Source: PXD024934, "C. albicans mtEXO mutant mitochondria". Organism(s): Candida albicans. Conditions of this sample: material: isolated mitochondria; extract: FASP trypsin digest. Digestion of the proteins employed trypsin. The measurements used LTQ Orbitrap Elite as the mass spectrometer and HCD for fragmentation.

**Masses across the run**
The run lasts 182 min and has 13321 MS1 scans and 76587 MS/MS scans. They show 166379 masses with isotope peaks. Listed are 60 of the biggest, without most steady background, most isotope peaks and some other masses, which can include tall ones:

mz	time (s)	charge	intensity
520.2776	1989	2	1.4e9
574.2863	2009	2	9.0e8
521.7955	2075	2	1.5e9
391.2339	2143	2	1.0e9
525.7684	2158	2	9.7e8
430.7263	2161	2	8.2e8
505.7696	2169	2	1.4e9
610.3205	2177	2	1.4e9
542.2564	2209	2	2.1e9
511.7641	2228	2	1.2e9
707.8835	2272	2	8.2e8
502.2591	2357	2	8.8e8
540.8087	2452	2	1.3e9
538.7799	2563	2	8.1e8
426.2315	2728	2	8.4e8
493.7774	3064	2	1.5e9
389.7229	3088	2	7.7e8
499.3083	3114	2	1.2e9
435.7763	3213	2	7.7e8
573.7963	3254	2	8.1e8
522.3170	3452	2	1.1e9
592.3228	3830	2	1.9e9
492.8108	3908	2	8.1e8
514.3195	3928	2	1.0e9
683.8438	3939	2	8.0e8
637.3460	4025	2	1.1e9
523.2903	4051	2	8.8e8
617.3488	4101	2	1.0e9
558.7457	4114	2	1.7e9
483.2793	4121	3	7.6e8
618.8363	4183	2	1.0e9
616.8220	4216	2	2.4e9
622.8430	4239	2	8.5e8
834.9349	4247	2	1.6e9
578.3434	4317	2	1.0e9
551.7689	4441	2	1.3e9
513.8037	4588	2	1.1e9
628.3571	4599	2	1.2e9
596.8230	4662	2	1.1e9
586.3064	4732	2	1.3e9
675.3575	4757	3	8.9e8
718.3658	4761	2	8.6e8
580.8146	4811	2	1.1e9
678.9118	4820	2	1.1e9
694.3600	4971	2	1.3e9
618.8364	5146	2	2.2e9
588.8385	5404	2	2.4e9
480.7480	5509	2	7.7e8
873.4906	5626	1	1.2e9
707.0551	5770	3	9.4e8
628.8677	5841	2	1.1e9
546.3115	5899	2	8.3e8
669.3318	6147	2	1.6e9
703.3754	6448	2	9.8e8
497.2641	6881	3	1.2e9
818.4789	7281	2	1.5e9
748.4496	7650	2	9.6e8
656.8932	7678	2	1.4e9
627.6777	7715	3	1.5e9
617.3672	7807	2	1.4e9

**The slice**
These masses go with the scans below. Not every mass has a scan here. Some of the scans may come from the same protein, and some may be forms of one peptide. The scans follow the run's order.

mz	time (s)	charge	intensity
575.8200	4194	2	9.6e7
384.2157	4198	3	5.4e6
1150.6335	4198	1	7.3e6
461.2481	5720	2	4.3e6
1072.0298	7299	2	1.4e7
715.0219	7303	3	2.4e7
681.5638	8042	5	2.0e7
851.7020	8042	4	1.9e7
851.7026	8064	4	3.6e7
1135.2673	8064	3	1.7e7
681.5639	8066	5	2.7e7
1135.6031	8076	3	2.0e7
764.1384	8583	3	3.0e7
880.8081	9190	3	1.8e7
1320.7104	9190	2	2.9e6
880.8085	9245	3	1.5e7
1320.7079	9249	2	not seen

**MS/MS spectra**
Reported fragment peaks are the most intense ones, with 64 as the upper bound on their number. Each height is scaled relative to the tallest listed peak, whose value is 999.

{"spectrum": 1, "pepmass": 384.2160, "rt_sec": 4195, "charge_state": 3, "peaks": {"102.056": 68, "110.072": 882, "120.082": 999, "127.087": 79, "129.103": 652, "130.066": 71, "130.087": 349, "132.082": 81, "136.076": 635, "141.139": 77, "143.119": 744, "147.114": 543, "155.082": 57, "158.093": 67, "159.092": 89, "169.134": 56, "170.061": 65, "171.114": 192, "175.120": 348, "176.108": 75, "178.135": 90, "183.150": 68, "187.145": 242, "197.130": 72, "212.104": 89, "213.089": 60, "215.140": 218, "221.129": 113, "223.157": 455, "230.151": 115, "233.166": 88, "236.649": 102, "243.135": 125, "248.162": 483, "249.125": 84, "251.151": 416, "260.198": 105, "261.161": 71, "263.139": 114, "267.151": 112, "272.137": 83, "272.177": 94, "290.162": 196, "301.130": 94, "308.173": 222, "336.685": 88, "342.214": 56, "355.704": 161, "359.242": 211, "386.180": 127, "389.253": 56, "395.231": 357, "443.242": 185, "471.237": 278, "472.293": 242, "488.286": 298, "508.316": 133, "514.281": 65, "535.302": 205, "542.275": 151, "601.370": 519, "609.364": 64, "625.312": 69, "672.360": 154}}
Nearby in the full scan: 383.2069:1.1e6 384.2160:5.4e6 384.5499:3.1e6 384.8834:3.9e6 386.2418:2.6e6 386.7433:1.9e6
Proposed peptide: HIGYATLFTK
Probability: 99%
Source protein: Hgt2p (HGT2, Q59VZ0)
Assigned peaks:
110.072 → immonium H
120.082 → immonium F
129.103 → y1-H2O+
130.087 → y1-NH3+
136.076 → immonium Y
143.119 → int. IG-CO
147.114 → y1+
171.114 → int. IG
187.145 → int. TL-CO
197.130 → int. TL-H2O
215.140 → int. TL
221.129 → int. FT-CO
223.157 → a2+
230.151 → y2-H2O+
233.166 → int. LF-CO
248.162 → y2+
249.125 → int. FT
251.151 → b2+
261.161 → int. LF
290.162 → b3-H2O+
308.173 → b3+
395.231 → y3+
443.242 → a4+
471.237 → b4+
508.316 → y4+
514.281 → a5+
542.275 → b5+
609.364 → y5+
625.312 → b6-H2O+

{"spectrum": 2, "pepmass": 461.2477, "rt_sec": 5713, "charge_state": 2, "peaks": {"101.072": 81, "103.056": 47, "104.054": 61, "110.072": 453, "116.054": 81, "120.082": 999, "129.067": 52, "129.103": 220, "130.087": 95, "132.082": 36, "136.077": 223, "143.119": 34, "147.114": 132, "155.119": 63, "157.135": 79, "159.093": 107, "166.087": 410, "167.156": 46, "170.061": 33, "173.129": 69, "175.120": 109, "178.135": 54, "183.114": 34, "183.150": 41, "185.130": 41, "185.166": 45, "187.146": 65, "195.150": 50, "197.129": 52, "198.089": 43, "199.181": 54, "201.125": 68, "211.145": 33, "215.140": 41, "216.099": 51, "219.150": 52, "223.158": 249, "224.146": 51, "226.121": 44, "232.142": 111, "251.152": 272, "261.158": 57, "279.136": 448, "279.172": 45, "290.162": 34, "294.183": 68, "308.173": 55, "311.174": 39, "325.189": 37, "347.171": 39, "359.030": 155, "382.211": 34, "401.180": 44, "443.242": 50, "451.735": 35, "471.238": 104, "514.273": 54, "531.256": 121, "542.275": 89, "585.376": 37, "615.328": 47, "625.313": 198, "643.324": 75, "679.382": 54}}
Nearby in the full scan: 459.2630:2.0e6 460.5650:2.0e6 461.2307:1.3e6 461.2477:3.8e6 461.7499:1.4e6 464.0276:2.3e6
Against scan 1, the neutral mass is about 229.15 Da lighter. Recurring here: scan 1's b2+, b3+, b4+ and b5+. Moved by the same mass: scan 1's y3+ to 166.087 (y1+ here), y4+ to 279.172 (y2+ here).
Proposed peptide: HIGYATLF
Probability: 99%
Source protein: Hgt2p (HGT2, Q59VZ0)
Assigned peaks:
110.072 → immonium H
120.082 → immonium F
136.077 → immonium Y
166.087 → y1+
187.146 → int. TL-CO
197.129 → int. TL-H2O
215.140 → int. TL
223.158 → a2+
251.152 → b2+
279.172 → y2+
290.162 → b3-H2O+
308.173 → b3+
443.242 → a4+
471.238 → b4+
542.275 → b5+
615.328 → a6+
625.313 → b6-H2O+
643.324 → b6+

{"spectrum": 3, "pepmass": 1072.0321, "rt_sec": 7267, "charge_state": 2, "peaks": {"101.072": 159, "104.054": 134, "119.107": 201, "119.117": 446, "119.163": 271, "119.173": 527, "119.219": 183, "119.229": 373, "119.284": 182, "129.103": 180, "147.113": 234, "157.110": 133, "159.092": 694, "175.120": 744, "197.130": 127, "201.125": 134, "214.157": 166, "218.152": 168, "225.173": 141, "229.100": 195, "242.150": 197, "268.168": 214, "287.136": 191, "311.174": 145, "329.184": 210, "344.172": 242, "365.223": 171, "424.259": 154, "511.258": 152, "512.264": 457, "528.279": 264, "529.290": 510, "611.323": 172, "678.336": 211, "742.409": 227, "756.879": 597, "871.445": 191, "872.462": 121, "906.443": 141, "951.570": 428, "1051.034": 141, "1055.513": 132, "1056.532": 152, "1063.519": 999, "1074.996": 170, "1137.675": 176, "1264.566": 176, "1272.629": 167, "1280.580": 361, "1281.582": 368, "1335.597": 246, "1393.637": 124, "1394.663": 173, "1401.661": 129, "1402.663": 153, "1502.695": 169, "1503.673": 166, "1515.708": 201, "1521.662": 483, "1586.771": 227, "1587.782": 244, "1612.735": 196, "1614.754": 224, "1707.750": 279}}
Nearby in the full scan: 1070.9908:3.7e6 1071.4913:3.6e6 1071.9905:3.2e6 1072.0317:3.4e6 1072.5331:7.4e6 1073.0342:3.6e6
Proposed peptide: RLEEIGQMWEENVPAWR
Probability: 90%
Source protein: Hgt2p (HGT2, Q59VZ0)
Assigned peaks:
101.072 → immonium Q
104.054 → immonium M
157.110 → y1-H2O+
159.092 → immonium W
175.120 → y1+
268.168 → int. VPA
311.174 → int. NVP
344.172 → y2-NH3+
511.258 → b4-NH3+
512.264 → y4-NH3+
528.279 → b4+
529.290 → y4+
611.323 → y5-NH3+
742.409 → y6+
871.445 → y7+
1063.519 → p-NH3++
1272.629 → b10+
1401.661 → b11+
1402.663 → b11+ isotope
1502.695 → y12+
1515.708 → b12+
1586.771 → a13+
1587.782 → a13+ isotope
1614.754 → b13+

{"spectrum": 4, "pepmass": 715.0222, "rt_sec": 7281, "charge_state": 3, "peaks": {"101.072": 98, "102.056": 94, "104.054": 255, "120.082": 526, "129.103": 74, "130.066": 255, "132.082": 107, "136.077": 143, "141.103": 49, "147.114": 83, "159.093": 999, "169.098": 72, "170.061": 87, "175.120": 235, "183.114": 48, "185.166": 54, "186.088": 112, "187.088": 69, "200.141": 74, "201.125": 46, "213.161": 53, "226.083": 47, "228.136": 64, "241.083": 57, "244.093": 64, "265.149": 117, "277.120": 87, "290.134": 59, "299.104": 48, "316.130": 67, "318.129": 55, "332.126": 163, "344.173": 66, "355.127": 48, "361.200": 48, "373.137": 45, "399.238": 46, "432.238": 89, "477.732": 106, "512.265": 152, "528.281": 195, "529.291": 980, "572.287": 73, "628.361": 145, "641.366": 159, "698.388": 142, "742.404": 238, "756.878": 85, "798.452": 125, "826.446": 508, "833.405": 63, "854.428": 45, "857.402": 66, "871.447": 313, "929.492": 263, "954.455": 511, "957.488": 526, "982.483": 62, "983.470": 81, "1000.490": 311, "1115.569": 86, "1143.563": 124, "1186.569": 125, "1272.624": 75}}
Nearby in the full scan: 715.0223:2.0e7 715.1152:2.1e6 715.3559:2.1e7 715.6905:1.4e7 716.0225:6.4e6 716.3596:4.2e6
The same neutral mass as scan 3, at another charge and at about the same time. Recurring here: that scan's b4+, y1+, y4+, y6+ and y7+.
Proposed peptide: RLEEIGQMWEENVPAWR
Probability: 99%
Source protein: Hgt2p (HGT2, Q59VZ0)
Assigned peaks:
101.072 → immonium Q
102.056 → immonium E
104.054 → immonium M
141.103 → int. PA-CO
159.093 → immonium W
169.098 → int. PA
175.120 → y1+
186.088 → int. GQ
226.083 → int. EN-H2O
244.093 → int. EN
265.149 → y4++
290.134 → int. MW-CO
316.130 → int. WE
318.129 → int. MW
344.173 → y2-NH3+
355.127 → int. EEN-H2O
361.200 → y2+
373.137 → int. EEN
399.238 → b3+
432.238 → y3+
512.265 → y4-NH3+
528.281 → b4+
529.291 → y4+
572.287 → b9++
628.361 → y5+
641.366 → b5+
698.388 → b6+
742.404 → y6+
798.452 → a7+
826.446 → b7+
854.428 → y7-NH3+
871.447 → y7+
929.492 → a8+
957.488 → b8+
982.483 → y8-H2O+
983.470 → y8-NH3+
1000.490 → y8+
1115.569 → a9+
1143.563 → b9+
1186.569 → y9+

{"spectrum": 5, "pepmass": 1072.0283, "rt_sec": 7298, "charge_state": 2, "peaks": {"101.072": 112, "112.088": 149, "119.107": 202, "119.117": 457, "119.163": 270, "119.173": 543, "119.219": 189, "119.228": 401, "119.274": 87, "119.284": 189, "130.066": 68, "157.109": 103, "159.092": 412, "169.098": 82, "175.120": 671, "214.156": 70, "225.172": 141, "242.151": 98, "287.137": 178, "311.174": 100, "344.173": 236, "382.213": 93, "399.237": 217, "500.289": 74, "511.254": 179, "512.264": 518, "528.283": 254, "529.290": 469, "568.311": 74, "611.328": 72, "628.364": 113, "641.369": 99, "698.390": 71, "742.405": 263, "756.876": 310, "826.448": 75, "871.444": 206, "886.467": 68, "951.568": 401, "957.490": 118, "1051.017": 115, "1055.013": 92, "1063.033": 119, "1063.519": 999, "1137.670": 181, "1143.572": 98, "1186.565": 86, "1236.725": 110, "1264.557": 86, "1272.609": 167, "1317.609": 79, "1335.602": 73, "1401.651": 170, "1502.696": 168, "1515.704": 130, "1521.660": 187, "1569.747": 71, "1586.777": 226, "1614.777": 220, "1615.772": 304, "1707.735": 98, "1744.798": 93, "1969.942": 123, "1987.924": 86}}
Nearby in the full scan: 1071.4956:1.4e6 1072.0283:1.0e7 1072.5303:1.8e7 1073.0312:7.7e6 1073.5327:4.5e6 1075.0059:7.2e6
The same neutral mass as scan 4, in a different charge state and at about the same time. Recurring here: scan 4's b8+, b9+, y1+, y4+, y5+, y6+, y7+ and y9+.
Proposed peptide: RLEEIGQMWEENVPAWR
Probability: 99%
Source protein: Hgt2p (HGT2, Q59VZ0)
Assigned peaks:
101.072 → immonium Q
112.088 → immonium R-NH3
157.109 → y1-H2O+
159.092 → immonium W
169.098 → int. PA
175.120 → y1+
311.174 → int. NVP
344.173 → y2-NH3+
382.213 → b3-NH3+
399.237 → b3+
500.289 → a4+
511.254 → b4-NH3+
512.264 → y4-NH3+
528.283 → b4+
529.290 → y4+
611.328 → y5-NH3+
628.364 → y5+
641.369 → b5+
698.390 → b6+
742.405 → y6+
826.448 → b7+
871.444 → y7+
957.490 → b8+
1063.033 → p-H2O++
1063.519 → p-NH3++
1143.572 → b9+
1186.565 → y9+
1272.609 → b10+
1317.609 → y10+
1401.651 → b11+
1502.696 → y12+
1515.704 → b12+
1586.777 → a13+
1614.777 → b13+
1615.772 → y13+
1744.798 → y14+
1969.942 → y16-NH3+

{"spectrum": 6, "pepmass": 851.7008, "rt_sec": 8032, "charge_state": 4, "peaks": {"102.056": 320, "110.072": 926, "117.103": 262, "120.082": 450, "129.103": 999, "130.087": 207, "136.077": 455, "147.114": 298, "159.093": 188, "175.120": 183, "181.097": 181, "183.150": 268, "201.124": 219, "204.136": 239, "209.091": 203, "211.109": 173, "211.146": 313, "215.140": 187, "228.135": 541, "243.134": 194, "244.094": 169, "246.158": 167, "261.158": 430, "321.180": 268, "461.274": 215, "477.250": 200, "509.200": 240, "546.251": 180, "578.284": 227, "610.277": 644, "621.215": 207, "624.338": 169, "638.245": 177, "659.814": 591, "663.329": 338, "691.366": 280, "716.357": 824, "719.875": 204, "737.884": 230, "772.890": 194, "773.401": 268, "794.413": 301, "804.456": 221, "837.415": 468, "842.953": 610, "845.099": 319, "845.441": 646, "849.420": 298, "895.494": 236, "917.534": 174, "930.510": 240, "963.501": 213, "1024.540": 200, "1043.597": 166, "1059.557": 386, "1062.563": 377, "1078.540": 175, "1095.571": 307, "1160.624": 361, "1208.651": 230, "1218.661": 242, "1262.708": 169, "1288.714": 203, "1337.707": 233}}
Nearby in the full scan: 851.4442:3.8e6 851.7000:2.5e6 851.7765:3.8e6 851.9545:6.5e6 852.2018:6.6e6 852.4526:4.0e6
Proposed peptide: VQAHGDRENPDVLIEISEIKDQLLLEQSSK
Probability: 90%
Source protein: Hgt2p (HGT2, Q59VZ0)
Assigned peaks:
102.056 → immonium E
110.072 → immonium H
129.103 → y1-H2O+
130.087 → y1-NH3+
147.114 → y1+
211.109 → b2-NH3+
228.135 → b2+
321.180 → y3+
578.284 → y5+
610.277 → b11++
659.814 → b12++
691.366 → y6+
716.357 → b13++
772.890 → b14++
804.456 → y7+
837.415 → b15++
917.534 → y8+
930.510 → y16++
1043.597 → y18++
1059.557 → y28+++
1160.624 → y10+
1288.714 → y11+

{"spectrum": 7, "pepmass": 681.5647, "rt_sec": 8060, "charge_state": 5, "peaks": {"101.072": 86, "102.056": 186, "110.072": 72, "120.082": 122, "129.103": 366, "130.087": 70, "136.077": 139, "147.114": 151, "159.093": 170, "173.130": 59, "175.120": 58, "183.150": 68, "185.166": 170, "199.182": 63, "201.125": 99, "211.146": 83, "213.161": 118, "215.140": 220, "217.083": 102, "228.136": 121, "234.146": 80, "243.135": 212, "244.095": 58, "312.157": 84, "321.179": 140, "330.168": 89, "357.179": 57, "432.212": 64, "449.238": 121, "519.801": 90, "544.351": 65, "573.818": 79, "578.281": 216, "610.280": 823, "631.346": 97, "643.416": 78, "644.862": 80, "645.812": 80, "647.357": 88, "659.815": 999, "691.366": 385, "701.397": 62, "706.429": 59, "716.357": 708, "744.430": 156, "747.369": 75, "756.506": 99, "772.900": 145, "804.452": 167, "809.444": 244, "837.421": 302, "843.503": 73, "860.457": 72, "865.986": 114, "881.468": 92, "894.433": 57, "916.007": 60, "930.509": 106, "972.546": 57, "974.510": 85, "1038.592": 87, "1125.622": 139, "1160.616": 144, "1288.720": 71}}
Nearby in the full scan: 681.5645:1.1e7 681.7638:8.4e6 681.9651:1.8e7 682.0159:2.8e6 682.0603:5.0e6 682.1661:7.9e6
Same neutral mass as scan 6, at another charge and at about the same time. Recurring here: scan 6's y1+, y3+, y5+, y6+, y7+, y10+, y11+ and y16++.
Proposed peptide: VQAHGDRENPDVLIEISEIKDQLLLEQSSK
Probability: 99%
Source protein: Hgt2p (HGT2, Q59VZ0)
Assigned peaks:
101.072 → immonium Q
102.056 → immonium E
110.072 → immonium H
129.103 → y1-H2O+
130.087 → y1-NH3+
147.114 → y1+
173.130 → int. IS-CO
185.166 → int. VL-CO
201.125 → int. IS
213.161 → int. VL
215.140 → int. IE-CO
217.083 → int. SE
228.136 → b2+
234.146 → y2+
243.135 → int. IE
244.095 → int. EN
312.157 → int. PDV
321.179 → y3+
330.168 → int. EIS
357.179 → int. DQL
432.212 → y4-NH3+
449.238 → y4+
578.281 → y5+
610.280 → b11++
644.862 → y11++
659.815 → b12++
691.366 → y6+
716.357 → b13++
772.900 → b14++
804.452 → y7+
809.444 → y14++
837.421 → b15++
865.986 → y15++
930.509 → y16++
1160.616 → y10+
1288.720 → y11+

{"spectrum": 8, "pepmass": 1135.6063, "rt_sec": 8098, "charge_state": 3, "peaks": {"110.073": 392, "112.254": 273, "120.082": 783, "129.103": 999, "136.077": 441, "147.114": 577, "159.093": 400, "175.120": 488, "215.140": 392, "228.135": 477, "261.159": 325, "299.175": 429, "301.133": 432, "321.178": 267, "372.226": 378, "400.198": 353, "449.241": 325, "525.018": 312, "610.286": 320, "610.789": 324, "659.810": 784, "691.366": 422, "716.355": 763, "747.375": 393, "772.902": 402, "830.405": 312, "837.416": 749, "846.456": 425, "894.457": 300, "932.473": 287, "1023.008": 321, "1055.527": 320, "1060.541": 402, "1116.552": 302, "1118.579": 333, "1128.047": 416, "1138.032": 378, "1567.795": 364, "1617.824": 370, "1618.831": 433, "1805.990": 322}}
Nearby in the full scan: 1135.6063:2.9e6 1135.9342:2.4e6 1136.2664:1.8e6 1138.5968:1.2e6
Proposed peptide: VQAHGDRENPDVLIEISEIKDQLLLEQSSK with an M+1 precursor
Probability: 90%
Source protein: Hgt2p (HGT2, Q59VZ0)
Assigned peaks:
110.073 → immonium H
129.103 → y1-H2O+
147.114 → y1+
228.135 → b2+
299.175 → b3+
321.178 → y3+
400.198 → int. REN
449.241 → y4+
610.286 → b11++
610.789 → b11++ isotope
659.810 → b12++
691.366 → y6+
716.355 → b13++
772.902 → b14++
837.416 → b15++

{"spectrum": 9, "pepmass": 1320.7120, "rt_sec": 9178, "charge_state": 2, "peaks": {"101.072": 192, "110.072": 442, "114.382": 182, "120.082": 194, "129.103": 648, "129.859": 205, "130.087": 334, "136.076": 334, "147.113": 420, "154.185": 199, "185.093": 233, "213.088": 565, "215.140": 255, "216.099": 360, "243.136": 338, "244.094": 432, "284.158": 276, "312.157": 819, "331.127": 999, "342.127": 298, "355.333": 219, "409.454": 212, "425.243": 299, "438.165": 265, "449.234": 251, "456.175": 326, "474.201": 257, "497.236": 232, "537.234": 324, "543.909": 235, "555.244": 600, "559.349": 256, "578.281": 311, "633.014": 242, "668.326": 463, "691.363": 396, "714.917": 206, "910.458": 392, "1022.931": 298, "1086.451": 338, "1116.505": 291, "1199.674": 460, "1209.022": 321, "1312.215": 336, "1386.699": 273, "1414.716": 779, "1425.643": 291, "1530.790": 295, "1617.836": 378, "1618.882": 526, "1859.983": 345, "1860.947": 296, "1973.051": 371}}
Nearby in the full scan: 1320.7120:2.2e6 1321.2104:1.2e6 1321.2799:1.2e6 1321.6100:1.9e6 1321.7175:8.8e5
Relative to scan 6, this peptide measures about 763.36 Da lighter. Shared peaks include scan 6's y1+, y5+ and y6+.
Proposed peptide: ENPDVLIEISEIKDQLLLEQSSK
Probability: 90%
Source protein: Hgt2p (HGT2, Q59VZ0)
Assigned peaks:
101.072 → immonium Q
129.103 → y1-H2O+
130.087 → y1-NH3+
147.113 → y1+
216.099 → a2+
244.094 → b2+
312.157 → int. PDV
425.243 → int. PDVL
438.165 → b4-H2O+
449.234 → y4+
456.175 → b4+
537.234 → b5-H2O+
555.244 → b5+
578.281 → y5+
668.326 → b6+
691.363 → y6+
910.458 → b8+
1859.983 → y16+

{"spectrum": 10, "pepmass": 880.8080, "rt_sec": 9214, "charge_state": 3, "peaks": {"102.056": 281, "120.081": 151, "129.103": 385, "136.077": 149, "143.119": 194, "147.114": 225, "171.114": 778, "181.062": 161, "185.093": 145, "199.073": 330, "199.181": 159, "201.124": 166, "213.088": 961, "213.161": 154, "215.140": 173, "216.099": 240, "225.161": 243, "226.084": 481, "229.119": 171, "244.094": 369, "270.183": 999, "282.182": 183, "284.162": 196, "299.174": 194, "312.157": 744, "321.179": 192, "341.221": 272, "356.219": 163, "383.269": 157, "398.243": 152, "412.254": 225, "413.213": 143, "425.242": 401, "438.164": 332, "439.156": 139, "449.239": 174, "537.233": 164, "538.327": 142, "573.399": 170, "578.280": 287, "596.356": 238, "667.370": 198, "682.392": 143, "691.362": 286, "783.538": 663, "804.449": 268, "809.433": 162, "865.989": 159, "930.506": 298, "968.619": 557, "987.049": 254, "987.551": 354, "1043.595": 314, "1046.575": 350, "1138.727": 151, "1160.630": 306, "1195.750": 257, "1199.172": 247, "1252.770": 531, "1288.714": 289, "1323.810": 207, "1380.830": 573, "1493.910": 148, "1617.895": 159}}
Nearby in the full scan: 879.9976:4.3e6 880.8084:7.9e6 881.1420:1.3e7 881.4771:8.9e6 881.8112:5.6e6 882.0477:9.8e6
Same neutral mass as scan 9, at another charge. Recurring here: scan 9's b2+, y1+, y4+, y5+ and y6+.
Proposed peptide: ENPDVLIEISEIKDQLLLEQSSK
Probability: 99%
Source protein: Hgt2p (HGT2, Q59VZ0)
Assigned peaks:
102.056 → a1+
129.103 → y1-H2O+
147.114 → y1+
216.099 → a2+
226.084 → b2-H2O+
244.094 → b2+
312.157 → int. PDV
321.179 → y3+
356.219 → int. LIE
425.242 → int. PDVL
438.164 → b4-H2O+
439.156 → b4-NH3+
449.239 → y4+
537.233 → b5-H2O+
538.327 → int. PDVLI
578.280 → y5+
667.370 → int. PDVLIE
691.362 → y6+
804.449 → y7+
809.433 → y14++
865.989 → y15++
930.506 → y16++
987.049 → y17++
987.551 → y17++ isotope
1043.595 → y18++
1160.630 → y10+
1199.172 → y21++
1288.714 → y11+
1617.895 → y14+

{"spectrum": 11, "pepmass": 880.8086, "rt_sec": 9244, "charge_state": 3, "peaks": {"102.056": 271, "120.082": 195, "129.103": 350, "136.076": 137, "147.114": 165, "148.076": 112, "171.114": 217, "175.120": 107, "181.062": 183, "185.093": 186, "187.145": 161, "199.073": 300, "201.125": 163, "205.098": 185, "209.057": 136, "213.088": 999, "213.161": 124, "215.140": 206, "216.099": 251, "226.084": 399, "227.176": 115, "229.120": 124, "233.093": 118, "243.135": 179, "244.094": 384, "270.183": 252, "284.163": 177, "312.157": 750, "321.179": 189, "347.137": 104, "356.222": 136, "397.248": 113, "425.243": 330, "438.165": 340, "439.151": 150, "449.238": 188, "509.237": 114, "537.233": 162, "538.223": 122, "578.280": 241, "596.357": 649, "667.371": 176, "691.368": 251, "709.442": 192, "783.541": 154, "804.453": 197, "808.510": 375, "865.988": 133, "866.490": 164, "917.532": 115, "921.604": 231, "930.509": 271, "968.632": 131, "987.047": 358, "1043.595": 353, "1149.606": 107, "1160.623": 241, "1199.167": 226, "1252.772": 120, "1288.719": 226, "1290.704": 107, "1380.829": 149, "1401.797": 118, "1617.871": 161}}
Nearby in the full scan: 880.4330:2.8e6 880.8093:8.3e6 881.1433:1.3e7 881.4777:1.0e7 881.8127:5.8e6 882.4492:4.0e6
The same precursor as scan 10. Recurring here: that scan's y10+, y11+, y14+, y15++, y16++, y17++, y18++ and y21++.
Proposed peptide: ENPDVLIEISEIKDQLLLEQSSK
Probability: 99%
Source protein: Hgt2p (HGT2, Q59VZ0)
Assigned peaks:
102.056 → a1+
129.103 → y1-H2O+
147.114 → y1+
216.099 → a2+
226.084 → b2-H2O+
244.094 → b2+
312.157 → int. PDV
321.179 → y3+
356.222 → int. LIE
425.243 → int. PDVL
438.165 → b4-H2O+
439.151 → b4-NH3+
449.238 → y4+
537.233 → b5-H2O+
538.223 → b5-NH3+
578.280 → y5+
667.371 → int. PDVLIE
691.368 → y6+
804.453 → y7+
865.988 → y15++
866.490 → y15++ isotope
917.532 → y8+
930.509 → y16++
987.047 → y17++
1043.595 → y18++
1160.623 → y10+
1199.167 → y21++
1288.719 → y11+
1401.797 → y12+
1617.871 → y14+

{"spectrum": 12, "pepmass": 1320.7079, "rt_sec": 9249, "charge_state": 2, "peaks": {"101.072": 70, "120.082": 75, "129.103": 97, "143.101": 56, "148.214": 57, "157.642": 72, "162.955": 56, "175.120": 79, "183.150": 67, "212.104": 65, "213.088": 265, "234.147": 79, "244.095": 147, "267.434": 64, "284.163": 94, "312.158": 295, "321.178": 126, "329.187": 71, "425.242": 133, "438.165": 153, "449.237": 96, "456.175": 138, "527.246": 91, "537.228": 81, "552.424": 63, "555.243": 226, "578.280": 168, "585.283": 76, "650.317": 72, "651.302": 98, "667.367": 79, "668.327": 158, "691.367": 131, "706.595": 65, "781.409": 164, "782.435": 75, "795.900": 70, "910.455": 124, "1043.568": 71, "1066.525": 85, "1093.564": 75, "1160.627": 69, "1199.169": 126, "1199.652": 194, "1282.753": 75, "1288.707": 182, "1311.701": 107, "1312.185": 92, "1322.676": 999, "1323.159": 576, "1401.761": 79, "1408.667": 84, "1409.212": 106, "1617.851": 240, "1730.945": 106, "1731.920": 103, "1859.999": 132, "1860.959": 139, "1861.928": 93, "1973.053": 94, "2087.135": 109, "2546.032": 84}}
Same neutral mass as scan 10, in a different charge state. The peaks in common include scan 10's b2+, y3+, y4+, y5+, y6+, y10+, y11+ and y21++.
Proposed peptide: ENPDVLIEISEIKDQLLLEQSSK
Probability: 99%
Source protein: Hgt2p (HGT2, Q59VZ0)
Assigned peaks:
101.072 → immonium Q
129.103 → y1-H2O+
234.147 → y2+
244.095 → b2+
312.158 → int. PDV
321.178 → y3+
425.242 → int. PDVL
438.165 → b4-H2O+
449.237 → y4+
456.175 → b4+
527.246 → a5+
537.228 → b5-H2O+
555.243 → b5+
578.280 → y5+
650.317 → b6-H2O+
651.302 → b6-NH3+
667.367 → int. PDVLIE
668.327 → b6+
691.367 → y6+
781.409 → b7+
910.455 → b8+
1043.568 → y18++
1160.627 → y10+
1199.169 → y21++
1288.707 → y11+
1311.701 → p-H2O++
1312.185 → p-NH3++
1617.851 → y14+
1730.945 → y15+
1859.999 → y16+
1973.053 → y17+

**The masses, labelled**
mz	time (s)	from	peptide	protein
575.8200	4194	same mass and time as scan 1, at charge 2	HIGYATLFTK	HGT2
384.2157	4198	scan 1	HIGYATLFTK	HGT2
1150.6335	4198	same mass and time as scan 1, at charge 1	HIGYATLFTK	HGT2
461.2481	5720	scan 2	HIGYATLF	HGT2
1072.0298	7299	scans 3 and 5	RLEEIGQMWEENVPAWR	HGT2
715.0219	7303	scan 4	RLEEIGQMWEENVPAWR	HGT2
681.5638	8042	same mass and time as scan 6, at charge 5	VQAHGDRENPDVLIEISEIKDQLLLEQSSK	HGT2
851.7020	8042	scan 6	VQAHGDRENPDVLIEISEIKDQLLLEQSSK	HGT2
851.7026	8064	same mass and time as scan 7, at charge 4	VQAHGDRENPDVLIEISEIKDQLLLEQSSK	HGT2
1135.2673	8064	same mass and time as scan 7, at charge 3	VQAHGDRENPDVLIEISEIKDQLLLEQSSK	HGT2
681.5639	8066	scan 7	VQAHGDRENPDVLIEISEIKDQLLLEQSSK	HGT2
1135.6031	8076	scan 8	VQAHGDRENPDVLIEISEIKDQLLLEQSSK with an M+1 precursor	HGT2
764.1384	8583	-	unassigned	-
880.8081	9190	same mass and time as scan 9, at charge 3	ENPDVLIEISEIKDQLLLEQSSK	HGT2
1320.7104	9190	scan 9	ENPDVLIEISEIKDQLLLEQSSK	HGT2
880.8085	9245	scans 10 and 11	ENPDVLIEISEIKDQLLLEQSSK	HGT2
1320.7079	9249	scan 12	ENPDVLIEISEIKDQLLLEQSSK	HGT2

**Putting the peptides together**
- Scans 1, 2, 3, 4, 5, 6, 7, 8, 9, 10, 11 and 12: 5 peptides of Hgt2p (HGT2, Q59VZ0). These scans cover residues 234-273 and 486-502 of its 545 residues.